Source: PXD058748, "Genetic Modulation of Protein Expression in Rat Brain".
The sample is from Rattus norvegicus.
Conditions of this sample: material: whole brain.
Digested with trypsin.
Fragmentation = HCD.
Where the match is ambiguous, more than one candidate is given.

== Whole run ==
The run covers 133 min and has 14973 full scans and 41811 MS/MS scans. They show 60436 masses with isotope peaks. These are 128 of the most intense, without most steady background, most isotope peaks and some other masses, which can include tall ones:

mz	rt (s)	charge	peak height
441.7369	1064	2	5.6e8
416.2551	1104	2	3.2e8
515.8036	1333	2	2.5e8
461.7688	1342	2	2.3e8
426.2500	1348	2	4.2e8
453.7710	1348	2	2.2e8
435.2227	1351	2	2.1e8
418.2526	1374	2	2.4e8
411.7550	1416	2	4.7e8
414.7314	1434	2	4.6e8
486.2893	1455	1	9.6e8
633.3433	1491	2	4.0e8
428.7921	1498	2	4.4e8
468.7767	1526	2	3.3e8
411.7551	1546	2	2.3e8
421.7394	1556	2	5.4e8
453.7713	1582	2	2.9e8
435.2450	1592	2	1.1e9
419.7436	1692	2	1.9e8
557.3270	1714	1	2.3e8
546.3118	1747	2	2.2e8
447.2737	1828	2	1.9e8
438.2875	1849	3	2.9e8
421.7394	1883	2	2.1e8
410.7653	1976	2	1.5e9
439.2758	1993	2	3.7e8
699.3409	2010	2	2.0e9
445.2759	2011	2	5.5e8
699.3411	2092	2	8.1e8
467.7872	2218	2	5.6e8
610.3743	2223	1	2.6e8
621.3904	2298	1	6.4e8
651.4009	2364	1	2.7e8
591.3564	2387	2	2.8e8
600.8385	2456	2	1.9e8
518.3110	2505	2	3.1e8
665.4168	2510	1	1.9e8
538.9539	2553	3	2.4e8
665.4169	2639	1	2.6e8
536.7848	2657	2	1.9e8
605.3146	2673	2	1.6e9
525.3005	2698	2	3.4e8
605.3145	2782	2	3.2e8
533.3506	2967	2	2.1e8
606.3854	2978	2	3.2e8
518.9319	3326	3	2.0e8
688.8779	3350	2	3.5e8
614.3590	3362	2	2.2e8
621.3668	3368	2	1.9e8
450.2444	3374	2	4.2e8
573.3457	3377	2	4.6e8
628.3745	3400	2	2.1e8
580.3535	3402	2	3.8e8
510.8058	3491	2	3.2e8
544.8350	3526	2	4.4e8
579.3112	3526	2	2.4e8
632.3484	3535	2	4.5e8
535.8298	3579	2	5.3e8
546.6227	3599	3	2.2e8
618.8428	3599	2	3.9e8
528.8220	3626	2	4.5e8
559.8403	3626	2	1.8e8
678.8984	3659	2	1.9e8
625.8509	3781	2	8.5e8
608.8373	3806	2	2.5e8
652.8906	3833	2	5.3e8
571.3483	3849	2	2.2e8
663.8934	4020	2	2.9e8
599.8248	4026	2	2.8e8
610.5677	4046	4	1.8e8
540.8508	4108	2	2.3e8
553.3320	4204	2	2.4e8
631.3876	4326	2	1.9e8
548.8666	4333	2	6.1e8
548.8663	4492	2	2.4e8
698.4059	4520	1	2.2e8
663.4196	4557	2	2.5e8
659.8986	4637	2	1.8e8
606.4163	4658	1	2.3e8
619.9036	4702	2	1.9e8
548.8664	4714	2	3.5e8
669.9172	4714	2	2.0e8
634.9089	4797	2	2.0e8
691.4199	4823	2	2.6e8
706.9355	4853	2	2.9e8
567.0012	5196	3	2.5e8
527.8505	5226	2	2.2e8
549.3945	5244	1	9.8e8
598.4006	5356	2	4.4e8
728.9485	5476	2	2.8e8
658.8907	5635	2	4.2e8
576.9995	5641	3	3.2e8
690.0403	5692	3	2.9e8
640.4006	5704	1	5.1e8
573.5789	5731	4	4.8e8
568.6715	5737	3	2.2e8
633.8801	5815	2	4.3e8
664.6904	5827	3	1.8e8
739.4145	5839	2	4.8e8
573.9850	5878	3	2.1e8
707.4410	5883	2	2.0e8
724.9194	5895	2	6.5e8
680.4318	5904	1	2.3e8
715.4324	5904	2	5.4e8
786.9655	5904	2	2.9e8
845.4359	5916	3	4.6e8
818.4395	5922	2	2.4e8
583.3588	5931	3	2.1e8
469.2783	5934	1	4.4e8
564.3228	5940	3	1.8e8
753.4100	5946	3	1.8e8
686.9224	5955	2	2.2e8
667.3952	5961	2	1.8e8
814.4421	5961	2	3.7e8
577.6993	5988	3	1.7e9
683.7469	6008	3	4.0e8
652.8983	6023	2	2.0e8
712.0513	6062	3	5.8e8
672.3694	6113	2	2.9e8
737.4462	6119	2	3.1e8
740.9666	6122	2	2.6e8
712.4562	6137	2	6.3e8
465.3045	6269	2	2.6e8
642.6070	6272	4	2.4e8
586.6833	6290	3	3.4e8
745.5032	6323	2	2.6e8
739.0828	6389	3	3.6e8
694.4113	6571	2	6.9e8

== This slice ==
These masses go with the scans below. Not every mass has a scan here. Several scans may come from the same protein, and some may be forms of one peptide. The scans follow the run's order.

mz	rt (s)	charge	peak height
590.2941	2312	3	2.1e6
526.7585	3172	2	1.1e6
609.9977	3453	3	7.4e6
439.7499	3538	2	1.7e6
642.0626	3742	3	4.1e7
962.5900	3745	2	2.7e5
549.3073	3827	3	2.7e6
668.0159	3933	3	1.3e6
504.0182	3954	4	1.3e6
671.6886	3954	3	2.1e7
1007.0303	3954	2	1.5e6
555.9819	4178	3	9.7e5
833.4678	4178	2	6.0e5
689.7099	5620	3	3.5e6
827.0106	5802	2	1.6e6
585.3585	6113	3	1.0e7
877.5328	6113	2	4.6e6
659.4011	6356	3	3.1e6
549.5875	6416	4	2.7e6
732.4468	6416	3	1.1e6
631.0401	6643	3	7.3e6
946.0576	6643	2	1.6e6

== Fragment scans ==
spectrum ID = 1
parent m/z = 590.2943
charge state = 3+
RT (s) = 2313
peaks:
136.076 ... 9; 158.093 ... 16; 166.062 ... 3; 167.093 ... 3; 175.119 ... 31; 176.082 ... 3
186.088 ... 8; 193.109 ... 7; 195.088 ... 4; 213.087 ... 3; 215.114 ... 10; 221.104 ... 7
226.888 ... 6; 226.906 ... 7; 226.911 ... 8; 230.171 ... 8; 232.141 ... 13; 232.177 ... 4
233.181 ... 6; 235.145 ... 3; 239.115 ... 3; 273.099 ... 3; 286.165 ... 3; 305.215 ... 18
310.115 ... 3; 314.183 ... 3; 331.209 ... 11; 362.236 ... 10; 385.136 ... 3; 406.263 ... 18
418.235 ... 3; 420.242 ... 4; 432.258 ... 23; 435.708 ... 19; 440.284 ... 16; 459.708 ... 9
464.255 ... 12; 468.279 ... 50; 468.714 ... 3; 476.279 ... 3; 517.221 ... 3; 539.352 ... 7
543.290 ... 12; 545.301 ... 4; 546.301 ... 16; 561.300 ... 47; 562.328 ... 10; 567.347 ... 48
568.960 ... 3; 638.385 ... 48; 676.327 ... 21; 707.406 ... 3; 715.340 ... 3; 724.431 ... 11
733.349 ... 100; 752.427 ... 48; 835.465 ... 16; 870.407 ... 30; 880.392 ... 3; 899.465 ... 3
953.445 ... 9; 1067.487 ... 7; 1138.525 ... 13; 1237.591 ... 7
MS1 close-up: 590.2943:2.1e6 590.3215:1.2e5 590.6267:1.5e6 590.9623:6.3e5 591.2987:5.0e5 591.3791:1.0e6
Best hit: [TMTpro]-YVANM[Oxidation]HGDETVGR (0.99)
Ion assignments: 136.076 imm. Y, 158.093 y_1-NH3, 167.093 int HG-CO, 175.119 y_1, 186.088 int AN, 195.088 int HG, 215.114 y_2-NH3, 232.141 y_2, 305.215 whole tag, 310.115 int HGD, 314.183 y_3-NH3, 331.209 y_3, 432.258 y_4, 435.708 y_8^2, 440.284 a_1, 468.279 b_1, 539.352 a_2, 543.290 y_5-H2O, 561.300 y_5, 567.347 b_2, 568.960 precursor-CH4SO^3, 638.385 b_3, 676.327 y_6, 715.340 y_7-H2O, 724.431 a_4, 733.349 y_7, 752.427 b_4, 835.465 b_5-CH4SO, 870.407 y_8, 899.465 b_5, 953.445 y_9-CH4SO, 1067.487 y_10-CH4SO, 1138.525 y_11-CH4SO, 1237.591 y_12-CH4SO

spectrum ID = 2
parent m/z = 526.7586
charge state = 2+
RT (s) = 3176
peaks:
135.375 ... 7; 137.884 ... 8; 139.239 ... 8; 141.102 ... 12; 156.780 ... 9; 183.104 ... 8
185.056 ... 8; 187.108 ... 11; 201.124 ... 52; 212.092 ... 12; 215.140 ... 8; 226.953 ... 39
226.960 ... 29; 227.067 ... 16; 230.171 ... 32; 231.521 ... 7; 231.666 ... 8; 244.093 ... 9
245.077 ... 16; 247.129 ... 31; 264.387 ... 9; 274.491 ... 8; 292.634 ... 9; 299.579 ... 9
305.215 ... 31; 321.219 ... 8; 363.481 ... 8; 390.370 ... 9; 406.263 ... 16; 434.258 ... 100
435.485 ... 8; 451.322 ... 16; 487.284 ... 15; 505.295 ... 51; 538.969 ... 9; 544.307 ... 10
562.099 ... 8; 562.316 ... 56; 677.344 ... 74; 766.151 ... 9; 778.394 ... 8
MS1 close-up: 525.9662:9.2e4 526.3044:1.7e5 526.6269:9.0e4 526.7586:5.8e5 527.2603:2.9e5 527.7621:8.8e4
Best hit: [TMTpro]-EAGDEDI (0.90)
Ion assignments: 227.067 int DE-H2O, 244.093 int AGD, 245.077 int DE, 247.129 y_2, 305.215 whole tag, 406.263 a_1, 434.258 b_1, 487.284 b_2-H2O, 505.295 b_2, 544.307 b_3-H2O, 562.316 b_3, 677.344 b_4

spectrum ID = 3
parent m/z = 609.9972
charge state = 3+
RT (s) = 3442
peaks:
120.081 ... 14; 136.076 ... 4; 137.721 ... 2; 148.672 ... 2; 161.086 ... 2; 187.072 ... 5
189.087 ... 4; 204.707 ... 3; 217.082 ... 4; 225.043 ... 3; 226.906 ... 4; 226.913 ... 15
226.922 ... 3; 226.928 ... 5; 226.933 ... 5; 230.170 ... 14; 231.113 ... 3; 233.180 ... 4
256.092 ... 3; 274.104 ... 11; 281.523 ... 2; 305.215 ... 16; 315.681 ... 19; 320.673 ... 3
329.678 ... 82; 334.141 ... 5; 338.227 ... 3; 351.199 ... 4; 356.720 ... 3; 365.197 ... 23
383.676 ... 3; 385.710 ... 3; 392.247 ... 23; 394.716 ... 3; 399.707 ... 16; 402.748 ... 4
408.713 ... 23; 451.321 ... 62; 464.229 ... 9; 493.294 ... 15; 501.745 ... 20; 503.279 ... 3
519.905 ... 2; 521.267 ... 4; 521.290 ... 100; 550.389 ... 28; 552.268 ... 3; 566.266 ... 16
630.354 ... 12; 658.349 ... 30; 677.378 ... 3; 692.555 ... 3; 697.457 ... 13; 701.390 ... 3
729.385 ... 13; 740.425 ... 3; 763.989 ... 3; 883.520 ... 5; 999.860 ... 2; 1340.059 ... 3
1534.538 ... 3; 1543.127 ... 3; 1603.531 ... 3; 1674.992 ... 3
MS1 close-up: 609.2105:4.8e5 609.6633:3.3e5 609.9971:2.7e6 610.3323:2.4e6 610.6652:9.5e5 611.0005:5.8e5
Best hit: [TMTpro]-SEHASEGEFVK[TMTpro] (0.99)
Ion assignments: 120.081 imm. F, 187.072 int EG, 189.087 int SE-CO, 217.082 int SE, 256.092 int SEG-H2O, 274.104 int SEG, 305.215 whole tag, 320.673 b_3-H2O^2, 329.678 b_3^2, 334.141 int GEF, 365.197 b_4^2, 392.247 b_1, 399.707 b_5-H2O^2, 408.713 b_5^2, 451.321 y_1, 464.229 b_6-H2O^2, 493.294 a_2, 501.745 b_7^2, 503.279 b_2-H2O, 521.290 b_2, 550.389 y_2, 566.266 b_8^2, 630.354 a_3, 658.349 b_3, 697.457 y_3, 701.390 a_4, 729.385 b_4, 883.520 y_5

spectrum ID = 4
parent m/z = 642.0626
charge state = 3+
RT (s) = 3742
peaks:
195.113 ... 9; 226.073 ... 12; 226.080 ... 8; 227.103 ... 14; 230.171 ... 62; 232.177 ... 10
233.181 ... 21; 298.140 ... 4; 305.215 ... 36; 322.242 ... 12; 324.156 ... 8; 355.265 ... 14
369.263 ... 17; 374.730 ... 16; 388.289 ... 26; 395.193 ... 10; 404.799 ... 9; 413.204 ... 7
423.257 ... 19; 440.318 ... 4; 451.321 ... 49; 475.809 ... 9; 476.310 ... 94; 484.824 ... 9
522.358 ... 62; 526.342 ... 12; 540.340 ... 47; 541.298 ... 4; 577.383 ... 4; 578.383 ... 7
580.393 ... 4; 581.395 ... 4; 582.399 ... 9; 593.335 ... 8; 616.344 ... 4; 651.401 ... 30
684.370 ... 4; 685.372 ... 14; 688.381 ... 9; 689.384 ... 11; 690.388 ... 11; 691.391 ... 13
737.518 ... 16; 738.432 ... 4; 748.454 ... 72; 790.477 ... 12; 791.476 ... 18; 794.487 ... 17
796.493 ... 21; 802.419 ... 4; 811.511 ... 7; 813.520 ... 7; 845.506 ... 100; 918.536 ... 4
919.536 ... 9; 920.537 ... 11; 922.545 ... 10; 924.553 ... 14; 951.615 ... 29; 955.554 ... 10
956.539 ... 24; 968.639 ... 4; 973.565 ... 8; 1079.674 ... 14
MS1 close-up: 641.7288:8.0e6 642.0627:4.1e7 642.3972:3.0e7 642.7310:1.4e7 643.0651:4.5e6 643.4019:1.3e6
Best hit: [TMTpro]-K[TMTpro]VDQPPEAK[TMTpro] (0.99)
Ion assignments: 195.113 int PP, 227.103 int PE, 298.140 int PEA, 305.215 whole tag, 324.156 int PPE, 369.263 b_1^2, 374.730 y_4^2, 395.193 int PPEA, 423.257 y_5^2, 451.321 y_1, 476.310 b_3^2, 522.358 y_2, 540.340 b_4^2, 651.401 y_3, 737.518 b_1, 748.454 y_4, 845.506 y_5, 951.615 b_3, 955.554 y_6-H2O, 956.539 y_6-NH3, 973.565 y_6, 1079.674 b_4

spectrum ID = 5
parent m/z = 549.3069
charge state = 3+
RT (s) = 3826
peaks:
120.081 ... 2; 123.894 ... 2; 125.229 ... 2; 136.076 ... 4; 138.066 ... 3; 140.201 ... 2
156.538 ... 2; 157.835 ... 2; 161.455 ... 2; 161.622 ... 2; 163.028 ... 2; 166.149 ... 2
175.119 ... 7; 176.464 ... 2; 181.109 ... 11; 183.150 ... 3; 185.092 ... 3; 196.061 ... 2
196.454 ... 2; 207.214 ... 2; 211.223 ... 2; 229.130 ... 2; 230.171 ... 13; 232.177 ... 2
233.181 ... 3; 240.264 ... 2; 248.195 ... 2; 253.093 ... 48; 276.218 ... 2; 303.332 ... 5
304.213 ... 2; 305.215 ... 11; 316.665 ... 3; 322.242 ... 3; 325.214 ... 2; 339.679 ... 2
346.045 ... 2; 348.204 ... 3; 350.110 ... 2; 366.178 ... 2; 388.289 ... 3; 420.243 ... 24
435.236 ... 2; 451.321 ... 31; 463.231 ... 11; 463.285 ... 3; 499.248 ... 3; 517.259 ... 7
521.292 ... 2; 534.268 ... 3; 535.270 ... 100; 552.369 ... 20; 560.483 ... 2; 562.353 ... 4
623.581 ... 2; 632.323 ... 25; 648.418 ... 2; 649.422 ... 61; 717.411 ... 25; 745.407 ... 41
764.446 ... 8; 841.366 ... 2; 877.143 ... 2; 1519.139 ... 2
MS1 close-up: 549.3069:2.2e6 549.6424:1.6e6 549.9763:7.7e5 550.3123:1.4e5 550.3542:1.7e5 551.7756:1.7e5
Best hit: [TMTpro]-DDPLHDPTK[TMTpro] (0.99)
Ion assignments: 253.093 int HD, 305.215 whole tag, 325.214 y_3^2, 348.204 int PLH, 366.178 int LHD, 420.243 b_1, 451.321 y_1, 463.231 int DPLH, 499.248 b_6^2, 517.259 b_2-H2O, 535.270 b_2, 552.369 y_2, 632.323 b_3, 649.422 y_3, 717.411 a_4, 745.407 b_4, 764.446 y_4

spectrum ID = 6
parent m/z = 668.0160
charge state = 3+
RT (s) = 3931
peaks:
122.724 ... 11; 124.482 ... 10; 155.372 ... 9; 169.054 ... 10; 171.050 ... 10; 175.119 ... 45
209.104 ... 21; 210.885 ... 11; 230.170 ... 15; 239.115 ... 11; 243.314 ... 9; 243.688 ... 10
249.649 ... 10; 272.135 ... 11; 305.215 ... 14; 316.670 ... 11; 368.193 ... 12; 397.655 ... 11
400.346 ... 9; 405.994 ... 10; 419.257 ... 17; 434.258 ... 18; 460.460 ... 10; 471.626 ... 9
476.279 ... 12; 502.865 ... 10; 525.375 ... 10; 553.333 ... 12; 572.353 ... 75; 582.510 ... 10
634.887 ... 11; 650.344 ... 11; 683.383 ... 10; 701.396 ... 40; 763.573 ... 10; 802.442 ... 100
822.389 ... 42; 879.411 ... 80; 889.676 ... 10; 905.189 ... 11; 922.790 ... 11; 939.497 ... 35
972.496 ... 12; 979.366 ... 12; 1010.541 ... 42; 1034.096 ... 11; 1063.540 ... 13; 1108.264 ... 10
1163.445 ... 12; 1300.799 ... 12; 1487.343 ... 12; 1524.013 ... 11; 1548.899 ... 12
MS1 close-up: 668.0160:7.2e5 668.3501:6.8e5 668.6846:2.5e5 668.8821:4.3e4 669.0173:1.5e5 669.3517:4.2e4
Best hit: [TMTpro]-NGSSGDGIAHTEGILNR (0.99)
Ion assignments: 175.119 y_1, 209.104 int AH, 239.115 int HT, 272.135 y_2-NH3, 305.215 whole tag, 419.257 b_1, 476.279 b_2, 572.353 y_5, 650.344 b_4, 683.383 y_6-H2O, 701.396 y_6, 802.442 y_7, 822.389 b_6, 879.411 b_7, 939.497 y_8, 1010.541 y_9, 1063.540 b_9

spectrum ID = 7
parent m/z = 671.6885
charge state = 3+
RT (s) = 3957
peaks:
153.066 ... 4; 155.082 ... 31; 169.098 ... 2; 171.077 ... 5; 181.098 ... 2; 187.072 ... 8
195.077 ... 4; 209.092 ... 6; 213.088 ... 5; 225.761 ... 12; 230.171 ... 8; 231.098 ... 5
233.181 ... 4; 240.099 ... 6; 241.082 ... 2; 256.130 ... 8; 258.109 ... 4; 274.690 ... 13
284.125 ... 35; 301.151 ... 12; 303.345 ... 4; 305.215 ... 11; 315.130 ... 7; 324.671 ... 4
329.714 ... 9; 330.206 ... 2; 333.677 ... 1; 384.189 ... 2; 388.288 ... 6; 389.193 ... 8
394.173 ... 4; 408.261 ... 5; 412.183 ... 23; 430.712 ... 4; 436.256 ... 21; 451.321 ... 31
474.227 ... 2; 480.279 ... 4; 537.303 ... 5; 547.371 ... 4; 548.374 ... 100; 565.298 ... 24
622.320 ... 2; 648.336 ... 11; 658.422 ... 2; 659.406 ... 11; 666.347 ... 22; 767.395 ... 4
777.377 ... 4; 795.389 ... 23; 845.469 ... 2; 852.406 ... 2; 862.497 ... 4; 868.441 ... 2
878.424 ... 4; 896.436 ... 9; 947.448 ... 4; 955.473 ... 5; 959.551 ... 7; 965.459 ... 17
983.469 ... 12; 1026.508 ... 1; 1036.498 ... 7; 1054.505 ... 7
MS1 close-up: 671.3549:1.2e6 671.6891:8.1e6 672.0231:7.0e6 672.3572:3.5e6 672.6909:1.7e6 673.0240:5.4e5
Best hit: [TMTpro]-METETSAPGEQPK[TMTpro] (0.99)
Ion assignments: 155.082 int PG, 169.098 int AP, 187.072 int GE, 213.088 int ET-H2O, 231.098 int ET, 240.099 int EQ-H2O, 256.130 int SAP, 258.109 int EQ, 274.690 y_2^2, 284.125 int PGE, 305.215 whole tag, 315.130 int GEQ, 330.206 y_3-NH3^2, 408.261 a_1, 412.183 int PGEQ, 436.256 b_1, 451.321 y_1, 480.279 y_6^2, 537.303 a_2, 548.374 y_2, 565.298 b_2, 648.336 b_3-H2O, 658.422 y_3-H2O, 659.406 y_3-NH3, 666.347 b_3, 767.395 a_4, 777.377 b_4-H2O, 795.389 b_4, 845.469 y_5-NH3, 862.497 y_5, 868.441 a_5, 878.424 b_5-H2O, 896.436 b_5, 955.473 a_6, 959.551 y_6, 965.459 b_6-H2O, 983.469 b_6, 1026.508 a_7, 1036.498 b_7-H2O, 1054.505 b_7

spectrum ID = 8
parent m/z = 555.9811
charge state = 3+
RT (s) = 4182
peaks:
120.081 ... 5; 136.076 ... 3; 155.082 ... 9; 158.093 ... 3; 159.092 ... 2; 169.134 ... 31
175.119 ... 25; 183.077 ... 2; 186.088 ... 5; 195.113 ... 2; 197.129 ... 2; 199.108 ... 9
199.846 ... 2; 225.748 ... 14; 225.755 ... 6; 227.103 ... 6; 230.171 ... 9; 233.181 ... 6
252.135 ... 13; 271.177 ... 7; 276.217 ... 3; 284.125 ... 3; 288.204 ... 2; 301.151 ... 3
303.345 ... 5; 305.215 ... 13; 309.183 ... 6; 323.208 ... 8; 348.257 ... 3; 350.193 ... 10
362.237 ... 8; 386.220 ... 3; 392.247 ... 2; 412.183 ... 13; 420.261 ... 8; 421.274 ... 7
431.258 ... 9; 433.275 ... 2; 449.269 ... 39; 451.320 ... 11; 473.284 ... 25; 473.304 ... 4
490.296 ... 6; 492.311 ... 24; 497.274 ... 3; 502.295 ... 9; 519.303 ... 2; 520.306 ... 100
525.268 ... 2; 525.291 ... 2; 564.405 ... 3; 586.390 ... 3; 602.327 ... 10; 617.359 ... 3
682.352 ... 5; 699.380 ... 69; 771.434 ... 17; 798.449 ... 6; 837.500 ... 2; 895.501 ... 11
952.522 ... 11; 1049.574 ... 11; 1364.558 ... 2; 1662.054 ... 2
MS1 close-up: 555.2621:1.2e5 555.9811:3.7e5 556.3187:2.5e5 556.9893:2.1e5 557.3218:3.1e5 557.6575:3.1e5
Best hit: [TMTpro]-GSAPPGPVPEGQIR (0.99)
Ion assignments: 155.082 int PG, 158.093 y_1-NH3, 169.134 int PV-CO, 175.119 y_1, 186.088 int GQ, 195.113 int PP, 197.129 int PV, 199.108 int PE-CO, 227.103 int PE, 252.135 int PPG, 271.177 y_2-NH3, 284.125 int PEG, 288.204 y_2, 305.215 whole tag, 350.193 y_6^2, 362.237 b_1, 412.183 int PEGQ, 421.274 a_2, 431.258 b_2-H2O, 449.269 b_2, 473.284 y_4, 492.311 a_3, 502.295 b_3-H2O, 520.306 b_3, 525.268 int PEGQI, 525.291 y_10^2, 602.327 y_5, 617.359 b_4, 682.352 y_6-NH3, 699.380 y_6, 771.434 b_6, 798.449 y_7, 895.501 y_8, 952.522 y_9, 1049.574 y_10

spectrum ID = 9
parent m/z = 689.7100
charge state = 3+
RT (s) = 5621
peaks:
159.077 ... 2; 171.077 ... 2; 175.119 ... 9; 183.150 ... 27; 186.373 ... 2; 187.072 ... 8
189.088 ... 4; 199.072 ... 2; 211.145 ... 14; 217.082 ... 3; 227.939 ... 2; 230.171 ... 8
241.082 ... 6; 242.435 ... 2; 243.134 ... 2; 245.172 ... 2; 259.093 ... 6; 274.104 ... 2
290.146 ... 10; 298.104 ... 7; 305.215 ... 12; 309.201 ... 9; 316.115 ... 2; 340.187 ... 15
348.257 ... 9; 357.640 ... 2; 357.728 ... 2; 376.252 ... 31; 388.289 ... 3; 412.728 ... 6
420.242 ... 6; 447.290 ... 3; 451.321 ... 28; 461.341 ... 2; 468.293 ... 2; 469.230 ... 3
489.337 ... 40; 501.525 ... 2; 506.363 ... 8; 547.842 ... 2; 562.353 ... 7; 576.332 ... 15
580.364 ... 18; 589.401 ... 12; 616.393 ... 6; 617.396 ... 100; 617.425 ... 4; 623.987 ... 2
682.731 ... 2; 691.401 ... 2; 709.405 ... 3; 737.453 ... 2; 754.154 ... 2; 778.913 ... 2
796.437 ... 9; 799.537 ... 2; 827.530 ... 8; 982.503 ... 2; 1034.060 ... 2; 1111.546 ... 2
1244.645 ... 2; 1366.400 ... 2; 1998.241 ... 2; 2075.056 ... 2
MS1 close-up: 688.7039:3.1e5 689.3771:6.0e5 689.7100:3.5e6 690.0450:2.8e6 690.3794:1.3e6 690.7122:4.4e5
Best hit: [TMTpro]-ALQPLEEGESEEK[TMTpro] (0.99)
Ion assignments: 159.077 int EG-CO, 183.150 int PL-CO, 187.072 int EG, 189.088 int ES-CO, 199.072 int ES-H2O, 211.145 int PL, 217.082 int ES, 241.082 int EE-H2O, 243.134 int LE, 259.093 int EE, 274.104 int GES, 298.104 int EEG-H2O, 305.215 whole tag, 316.115 int EEG, 340.187 int PLE, 348.257 a_1, 376.252 b_1, 451.321 y_1, 461.341 a_2, 469.230 int PLEE, 489.337 b_2, 562.353 y_2-H2O, 580.364 y_2, 589.401 a_3, 617.396 b_3, 691.401 y_3-H2O, 709.405 y_3, 796.437 y_4, 799.537 a_5, 827.530 b_5, 982.503 y_6, 1034.060 precursor^2, 1111.546 y_7

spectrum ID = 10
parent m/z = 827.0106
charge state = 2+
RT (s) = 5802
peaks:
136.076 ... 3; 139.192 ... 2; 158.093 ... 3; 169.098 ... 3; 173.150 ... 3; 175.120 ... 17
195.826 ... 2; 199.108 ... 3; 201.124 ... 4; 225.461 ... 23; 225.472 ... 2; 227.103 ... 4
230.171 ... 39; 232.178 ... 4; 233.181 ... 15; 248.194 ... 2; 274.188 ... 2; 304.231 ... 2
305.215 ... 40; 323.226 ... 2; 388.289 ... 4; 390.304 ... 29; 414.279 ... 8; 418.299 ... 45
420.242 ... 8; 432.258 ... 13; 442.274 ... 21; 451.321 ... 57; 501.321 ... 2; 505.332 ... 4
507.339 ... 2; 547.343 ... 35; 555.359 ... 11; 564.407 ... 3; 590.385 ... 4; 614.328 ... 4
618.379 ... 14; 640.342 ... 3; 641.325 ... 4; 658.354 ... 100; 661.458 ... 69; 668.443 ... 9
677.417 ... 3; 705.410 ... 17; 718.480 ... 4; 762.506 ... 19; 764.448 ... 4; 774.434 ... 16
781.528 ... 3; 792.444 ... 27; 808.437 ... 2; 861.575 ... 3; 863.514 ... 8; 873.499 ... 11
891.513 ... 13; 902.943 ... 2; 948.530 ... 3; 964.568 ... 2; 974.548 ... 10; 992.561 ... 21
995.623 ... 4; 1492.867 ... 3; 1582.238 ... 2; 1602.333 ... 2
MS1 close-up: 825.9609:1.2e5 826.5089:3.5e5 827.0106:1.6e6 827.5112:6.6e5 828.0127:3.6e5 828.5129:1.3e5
Best hit: [TMTpro]-IEASSVTPIK[TMTpro] (0.99)
Ion assignments: 199.108 int TP, 201.124 int VT, 305.215 whole tag, 390.304 a_1, 418.299 b_1, 451.321 y_1, 547.343 b_2, 564.407 y_2, 590.385 a_3, 618.379 b_3, 661.458 y_3, 677.417 a_4, 705.410 b_4, 762.506 y_4, 764.448 a_5, 774.434 b_5-H2O, 792.444 b_5, 861.575 y_5, 863.514 a_6, 873.499 b_6-H2O, 891.513 b_6, 964.568 a_7, 974.548 b_7-H2O, 992.561 b_7

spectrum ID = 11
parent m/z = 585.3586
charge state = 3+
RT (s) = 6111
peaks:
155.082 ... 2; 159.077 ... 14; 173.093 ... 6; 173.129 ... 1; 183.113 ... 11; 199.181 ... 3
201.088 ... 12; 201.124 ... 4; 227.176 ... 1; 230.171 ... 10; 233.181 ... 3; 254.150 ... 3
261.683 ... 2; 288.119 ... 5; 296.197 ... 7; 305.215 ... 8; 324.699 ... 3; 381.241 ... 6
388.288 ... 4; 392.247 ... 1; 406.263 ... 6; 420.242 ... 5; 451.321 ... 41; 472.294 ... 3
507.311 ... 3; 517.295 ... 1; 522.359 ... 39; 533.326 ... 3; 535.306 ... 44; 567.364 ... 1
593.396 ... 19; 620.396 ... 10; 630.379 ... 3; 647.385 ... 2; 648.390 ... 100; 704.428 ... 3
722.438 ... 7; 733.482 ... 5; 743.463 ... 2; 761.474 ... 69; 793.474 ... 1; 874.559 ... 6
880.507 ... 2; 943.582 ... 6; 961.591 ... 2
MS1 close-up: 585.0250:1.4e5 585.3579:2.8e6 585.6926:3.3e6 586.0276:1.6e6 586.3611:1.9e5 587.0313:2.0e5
Best hit: [TMTpro]-TELLLSAEAAK[TMTpro] (0.99)
Ion assignments: 159.077 int SA, 173.093 int AE-CO, 173.129 int LS-CO, 183.113 int LS-H2O, 199.181 int LL-CO, 201.088 int AE, 201.124 int LS, 227.176 int LL, 261.683 y_2^2, 288.119 int SAE, 305.215 whole tag, 406.263 b_1, 451.321 y_1, 507.311 a_2, 517.295 b_2-H2O, 522.359 y_2, 535.306 b_2, 593.396 y_3, 620.396 a_3, 630.379 b_3-H2O, 648.390 b_3, 704.428 y_4-H2O, 722.438 y_4, 733.482 a_4, 743.463 b_4-H2O, 761.474 b_4, 793.474 y_5, 874.559 b_5, 880.507 y_6, 943.582 b_6-H2O, 961.591 b_6

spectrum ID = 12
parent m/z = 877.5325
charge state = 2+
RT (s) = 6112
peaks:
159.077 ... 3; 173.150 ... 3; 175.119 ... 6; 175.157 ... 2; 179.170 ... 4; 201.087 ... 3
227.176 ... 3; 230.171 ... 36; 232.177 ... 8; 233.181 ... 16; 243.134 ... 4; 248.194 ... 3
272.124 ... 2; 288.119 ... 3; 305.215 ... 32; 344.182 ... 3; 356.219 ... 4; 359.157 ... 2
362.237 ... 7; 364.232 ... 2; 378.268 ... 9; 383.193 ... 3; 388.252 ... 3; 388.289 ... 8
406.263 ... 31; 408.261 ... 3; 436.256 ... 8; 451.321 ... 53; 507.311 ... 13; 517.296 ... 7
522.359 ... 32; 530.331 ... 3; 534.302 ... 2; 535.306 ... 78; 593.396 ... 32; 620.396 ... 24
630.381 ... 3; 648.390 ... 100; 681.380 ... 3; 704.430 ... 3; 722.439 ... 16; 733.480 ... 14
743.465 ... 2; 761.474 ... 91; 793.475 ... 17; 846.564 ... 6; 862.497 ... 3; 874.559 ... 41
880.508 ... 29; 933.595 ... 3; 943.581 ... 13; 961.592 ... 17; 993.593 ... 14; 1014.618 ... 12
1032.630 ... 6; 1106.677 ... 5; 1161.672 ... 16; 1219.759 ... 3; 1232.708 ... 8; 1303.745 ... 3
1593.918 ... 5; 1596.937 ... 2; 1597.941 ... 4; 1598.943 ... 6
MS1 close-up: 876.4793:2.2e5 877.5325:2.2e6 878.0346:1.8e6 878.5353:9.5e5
The same neutral mass as scan 11, at another charge and at about the same time. Shared peaks include scan 11's b_5, b_6, y_1, y_2, y_3, y_4, y_5 and y_6.
Best hit: [TMTpro]-TELLLSAEAAK[TMTpro] (0.99)
Ion assignments: 159.077 int SA, 201.087 int AE, 227.176 int LL, 243.134 int EL, 272.124 int AEA, 288.119 int SAE, 305.215 whole tag, 356.219 int ELL, 359.157 int SAEA, 378.268 a_1, 406.263 b_1, 451.321 y_1, 507.311 a_2, 517.296 b_2-H2O, 522.359 y_2, 535.306 b_2, 593.396 y_3, 620.396 a_3, 630.381 b_3-H2O, 648.390 b_3, 704.430 y_4-H2O, 722.439 y_4, 733.480 a_4, 743.465 b_4-H2O, 761.474 b_4, 793.475 y_5, 846.564 a_5, 862.497 y_6-H2O, 874.559 b_5, 880.508 y_6, 933.595 a_6, 943.581 b_6-H2O, 961.592 b_6, 993.593 y_7, 1014.618 b_7-H2O, 1032.630 b_7, 1106.677 y_8, 1161.672 b_8, 1219.759 y_9, 1232.708 b_9, 1303.745 b_10

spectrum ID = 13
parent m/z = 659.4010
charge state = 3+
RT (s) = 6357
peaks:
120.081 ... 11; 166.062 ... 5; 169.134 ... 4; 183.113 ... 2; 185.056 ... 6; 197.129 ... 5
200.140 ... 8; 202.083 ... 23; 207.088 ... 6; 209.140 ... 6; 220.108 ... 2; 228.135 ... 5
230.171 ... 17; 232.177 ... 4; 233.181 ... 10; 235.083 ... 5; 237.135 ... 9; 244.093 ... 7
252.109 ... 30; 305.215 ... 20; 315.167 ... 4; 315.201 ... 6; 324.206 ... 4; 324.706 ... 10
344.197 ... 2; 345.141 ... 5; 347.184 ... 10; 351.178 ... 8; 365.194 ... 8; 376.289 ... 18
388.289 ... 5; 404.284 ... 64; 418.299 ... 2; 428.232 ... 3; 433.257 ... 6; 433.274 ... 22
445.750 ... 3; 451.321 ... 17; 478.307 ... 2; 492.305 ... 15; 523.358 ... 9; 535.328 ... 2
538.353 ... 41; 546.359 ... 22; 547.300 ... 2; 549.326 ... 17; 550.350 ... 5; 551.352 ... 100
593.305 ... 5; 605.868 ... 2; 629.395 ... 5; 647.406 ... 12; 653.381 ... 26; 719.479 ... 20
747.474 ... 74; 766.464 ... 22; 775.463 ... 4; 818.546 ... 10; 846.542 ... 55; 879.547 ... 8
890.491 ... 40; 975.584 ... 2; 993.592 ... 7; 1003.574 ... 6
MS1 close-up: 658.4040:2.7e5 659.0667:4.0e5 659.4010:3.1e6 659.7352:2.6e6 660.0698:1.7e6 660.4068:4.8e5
Best hit: [TMTpro]-VFPVVHNLLDSK[TMTpro] (0.99)
Ion assignments: 120.081 imm. F, 169.134 int PV-CO, 197.129 int PV, 200.140 int NL-CO, 209.140 int VH-CO, 228.135 int NL, 237.135 int VH, 252.109 int HN, 305.215 whole tag, 344.197 int FPV, 351.178 int VHN, 365.194 int HNL, 376.289 a_1, 404.284 b_1, 433.257 int PVVH, 451.321 y_1, 492.305 b_6^2, 523.358 a_2, 538.353 y_2, 547.300 int PVVHN, 549.326 b_7^2, 551.352 b_2, 605.868 b_8^2, 653.381 y_3, 719.479 a_4, 747.474 b_4, 766.464 y_4, 818.546 a_5, 846.542 b_5, 879.547 y_5, 975.584 y_6-H2O, 993.592 y_6

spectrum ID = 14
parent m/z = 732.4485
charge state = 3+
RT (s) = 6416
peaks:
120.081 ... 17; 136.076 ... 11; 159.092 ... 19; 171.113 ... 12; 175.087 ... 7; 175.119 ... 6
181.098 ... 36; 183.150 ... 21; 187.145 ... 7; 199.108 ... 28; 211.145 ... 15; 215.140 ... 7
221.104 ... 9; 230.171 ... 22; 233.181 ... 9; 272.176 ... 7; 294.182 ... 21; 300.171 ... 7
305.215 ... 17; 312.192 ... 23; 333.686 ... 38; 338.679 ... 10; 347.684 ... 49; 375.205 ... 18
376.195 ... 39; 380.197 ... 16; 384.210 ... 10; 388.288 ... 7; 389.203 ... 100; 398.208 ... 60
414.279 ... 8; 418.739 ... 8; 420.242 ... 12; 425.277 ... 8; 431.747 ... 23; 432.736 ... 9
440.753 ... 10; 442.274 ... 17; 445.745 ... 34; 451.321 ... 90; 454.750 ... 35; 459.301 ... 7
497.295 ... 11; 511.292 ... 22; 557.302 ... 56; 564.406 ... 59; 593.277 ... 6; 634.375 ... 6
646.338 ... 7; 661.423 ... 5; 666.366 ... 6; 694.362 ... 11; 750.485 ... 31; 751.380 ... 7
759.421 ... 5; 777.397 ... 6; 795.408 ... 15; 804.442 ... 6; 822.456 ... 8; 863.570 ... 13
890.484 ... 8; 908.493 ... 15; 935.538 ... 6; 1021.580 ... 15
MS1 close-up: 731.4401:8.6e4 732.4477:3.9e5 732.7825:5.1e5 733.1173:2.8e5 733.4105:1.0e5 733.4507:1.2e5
Best hit: [TMTpro]-HDHTLIPTILWLK[TMTpro] (0.99)
Ion assignments: 159.092 imm. W, 171.113 int PT-CO, 181.098 int PT-H2O, 183.150 int IP-CO, 187.145 int TL-CO, 199.108 int PT, 211.145 int IP, 215.140 int TL, 272.176 int LW-CO, 294.182 int IPT-H2O, 300.171 int LW, 305.215 whole tag, 312.192 int IPT, 338.679 b_3-H2O^2, 347.684 b_3^2, 389.203 b_4-H2O^2, 398.208 b_4^2, 414.279 a_1, 425.277 int TLIP, 442.274 b_1, 445.745 b_5-H2O^2, 451.321 y_1, 454.750 b_5^2, 511.292 b_6^2, 557.302 b_2, 564.406 y_2, 666.366 a_3, 694.362 b_3, 750.485 y_3, 777.397 b_4-H2O, 795.408 b_4, 863.570 y_4, 890.484 b_5-H2O, 908.493 b_5, 1021.580 b_6

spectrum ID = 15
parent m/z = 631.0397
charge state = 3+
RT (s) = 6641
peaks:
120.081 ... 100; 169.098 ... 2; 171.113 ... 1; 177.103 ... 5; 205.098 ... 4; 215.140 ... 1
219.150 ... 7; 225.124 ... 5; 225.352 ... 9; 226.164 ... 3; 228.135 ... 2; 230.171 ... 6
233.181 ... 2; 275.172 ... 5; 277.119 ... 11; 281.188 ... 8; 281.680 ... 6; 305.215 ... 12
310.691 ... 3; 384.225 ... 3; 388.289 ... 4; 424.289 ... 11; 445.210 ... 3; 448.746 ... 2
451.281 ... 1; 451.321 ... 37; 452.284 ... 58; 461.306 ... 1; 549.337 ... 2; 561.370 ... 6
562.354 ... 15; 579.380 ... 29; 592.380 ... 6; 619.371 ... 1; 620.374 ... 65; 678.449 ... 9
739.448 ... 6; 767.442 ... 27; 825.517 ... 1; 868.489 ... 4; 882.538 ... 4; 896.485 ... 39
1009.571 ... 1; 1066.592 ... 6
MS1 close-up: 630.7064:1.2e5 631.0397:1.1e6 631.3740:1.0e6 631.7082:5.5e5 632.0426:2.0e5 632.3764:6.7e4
Best hit: [TMTpro]-FPAFELGFVQK[TMTpro] (0.99)
Ion assignments: 120.081 imm. F, 169.098 int PA, 171.113 int LG, 177.103 int GF-CO, 205.098 int GF, 226.164 y_1^2, 228.135 int VQ, 277.119 int FE, 281.680 y_2-NH3^2, 305.215 whole tag, 424.289 a_1, 445.210 int PAFE, 451.321 y_1, 452.284 b_1, 549.337 b_2, 561.370 y_2-H2O, 562.354 y_2-NH3, 579.380 y_2, 592.380 a_3, 620.374 b_3, 678.449 y_3, 739.448 a_4, 767.442 b_4, 825.517 y_4, 868.489 a_5, 882.538 y_5, 896.485 b_5, 1009.571 b_6, 1066.592 b_7

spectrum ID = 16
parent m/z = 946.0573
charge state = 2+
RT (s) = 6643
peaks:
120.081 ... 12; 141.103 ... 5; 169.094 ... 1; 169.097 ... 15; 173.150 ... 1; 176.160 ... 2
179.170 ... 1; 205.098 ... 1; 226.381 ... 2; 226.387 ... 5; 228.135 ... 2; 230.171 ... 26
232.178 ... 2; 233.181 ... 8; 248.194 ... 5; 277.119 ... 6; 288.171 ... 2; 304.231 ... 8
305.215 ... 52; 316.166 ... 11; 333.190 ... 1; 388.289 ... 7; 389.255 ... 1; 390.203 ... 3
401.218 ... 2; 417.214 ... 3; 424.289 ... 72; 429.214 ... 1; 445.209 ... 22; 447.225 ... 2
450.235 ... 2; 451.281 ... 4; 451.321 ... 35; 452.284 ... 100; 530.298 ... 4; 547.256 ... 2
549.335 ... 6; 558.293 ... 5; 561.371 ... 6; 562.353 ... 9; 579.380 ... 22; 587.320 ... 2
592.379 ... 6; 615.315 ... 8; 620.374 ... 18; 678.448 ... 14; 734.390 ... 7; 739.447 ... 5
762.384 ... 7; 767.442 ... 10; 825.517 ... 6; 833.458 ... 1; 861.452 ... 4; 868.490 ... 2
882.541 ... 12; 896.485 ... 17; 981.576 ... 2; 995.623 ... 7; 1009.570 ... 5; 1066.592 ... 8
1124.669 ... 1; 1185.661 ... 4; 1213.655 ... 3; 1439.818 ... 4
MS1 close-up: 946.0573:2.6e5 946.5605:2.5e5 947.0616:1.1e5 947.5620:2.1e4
The same neutral mass as scan 15, in a different charge state and at about the same time. Recurring here: that scan's b_5, b_6, b_7, y_1, y_2, y_3, y_4 and y_5.
Best hit: [TMTpro]-FPAFELGFVQK[TMTpro] (0.99)
Ion assignments: 120.081 imm. F, 141.103 int PA-CO, 169.097 int PA, 205.098 int GF, 228.135 int VQ, 277.119 int FE, 305.215 whole tag, 316.166 int PAF, 390.203 int FEL, 424.289 a_1, 445.209 int PAFE, 447.225 int FELG, 451.321 y_1, 452.284 b_1, 549.335 b_2, 558.293 int PAFEL, 561.371 y_2-H2O, 562.353 y_2-NH3, 579.380 y_2, 592.379 a_3, 615.315 int PAFELG, 620.374 b_3, 678.448 y_3, 739.447 a_4, 767.442 b_4, 825.517 y_4, 868.490 a_5, 882.541 y_5, 896.485 b_5, 981.576 a_6, 995.623 y_6, 1009.570 b_6, 1066.592 b_7, 1124.669 y_7, 1185.661 a_8, 1213.655 b_8, 1439.818 y_10

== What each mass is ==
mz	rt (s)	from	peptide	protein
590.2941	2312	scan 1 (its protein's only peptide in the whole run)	[TMTpro]-YVANM[Oxidation]HGDETVGR	Cpm (rests on one peptide)
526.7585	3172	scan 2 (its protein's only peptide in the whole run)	[TMTpro]-EAGDEDI	Dlk1 (rests on one peptide)
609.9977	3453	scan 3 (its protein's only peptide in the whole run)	[TMTpro]-SEHASEGEFVK[TMTpro]	Bsg (rests on one peptide)
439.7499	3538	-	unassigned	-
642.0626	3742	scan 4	[TMTpro]-K[TMTpro]VDQPPEAK[TMTpro]	Hsph1
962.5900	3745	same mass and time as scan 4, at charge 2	[TMTpro]-K[TMTpro]VDQPPEAK[TMTpro]	Hsph1
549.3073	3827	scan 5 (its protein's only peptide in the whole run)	[TMTpro]-DDPLHDPTK[TMTpro]	Shisa9 (rests on one peptide)
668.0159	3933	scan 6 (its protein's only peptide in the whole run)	[TMTpro]-NGSSGDGIAHTEGILNR	Plppr4 (rests on one peptide)
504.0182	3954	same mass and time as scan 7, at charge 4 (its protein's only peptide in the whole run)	[TMTpro]-METETSAPGEQPK[TMTpro]	Slc4a4 (rests on one peptide)
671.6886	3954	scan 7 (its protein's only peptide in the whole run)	[TMTpro]-METETSAPGEQPK[TMTpro]	Slc4a4 (rests on one peptide)
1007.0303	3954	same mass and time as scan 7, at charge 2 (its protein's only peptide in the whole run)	[TMTpro]-METETSAPGEQPK[TMTpro]	Slc4a4 (rests on one peptide)
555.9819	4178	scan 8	[TMTpro]-GSAPPGPVPEGQIR	Gsto1
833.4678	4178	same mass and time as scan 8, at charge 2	[TMTpro]-GSAPPGPVPEGQIR	Gsto1
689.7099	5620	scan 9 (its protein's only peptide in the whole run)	[TMTpro]-ALQPLEEGESEEK[TMTpro]	Mvp (rests on one peptide)
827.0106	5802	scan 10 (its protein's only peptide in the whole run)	[TMTpro]-IEASSVTPIK[TMTpro]	Myrip (rests on one peptide)
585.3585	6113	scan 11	[TMTpro]-TELLLSAEAAK[TMTpro]	Eea1
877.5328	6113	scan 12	[TMTpro]-TELLLSAEAAK[TMTpro]	Eea1
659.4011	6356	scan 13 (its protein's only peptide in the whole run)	[TMTpro]-VFPVVHNLLDSK[TMTpro]	a variant or close relative of Nf1 (rests on one peptide)
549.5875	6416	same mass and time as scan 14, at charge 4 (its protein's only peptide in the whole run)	[TMTpro]-HDHTLIPTILWLK[TMTpro]	Nrcam (rests on one peptide)
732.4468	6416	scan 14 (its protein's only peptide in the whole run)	[TMTpro]-HDHTLIPTILWLK[TMTpro]	Nrcam (rests on one peptide)
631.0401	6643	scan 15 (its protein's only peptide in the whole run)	[TMTpro]-FPAFELGFVQK[TMTpro]	Lancl2 (rests on one peptide)
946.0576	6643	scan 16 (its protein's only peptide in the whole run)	[TMTpro]-FPAFELGFVQK[TMTpro]	Lancl2 (rests on one peptide)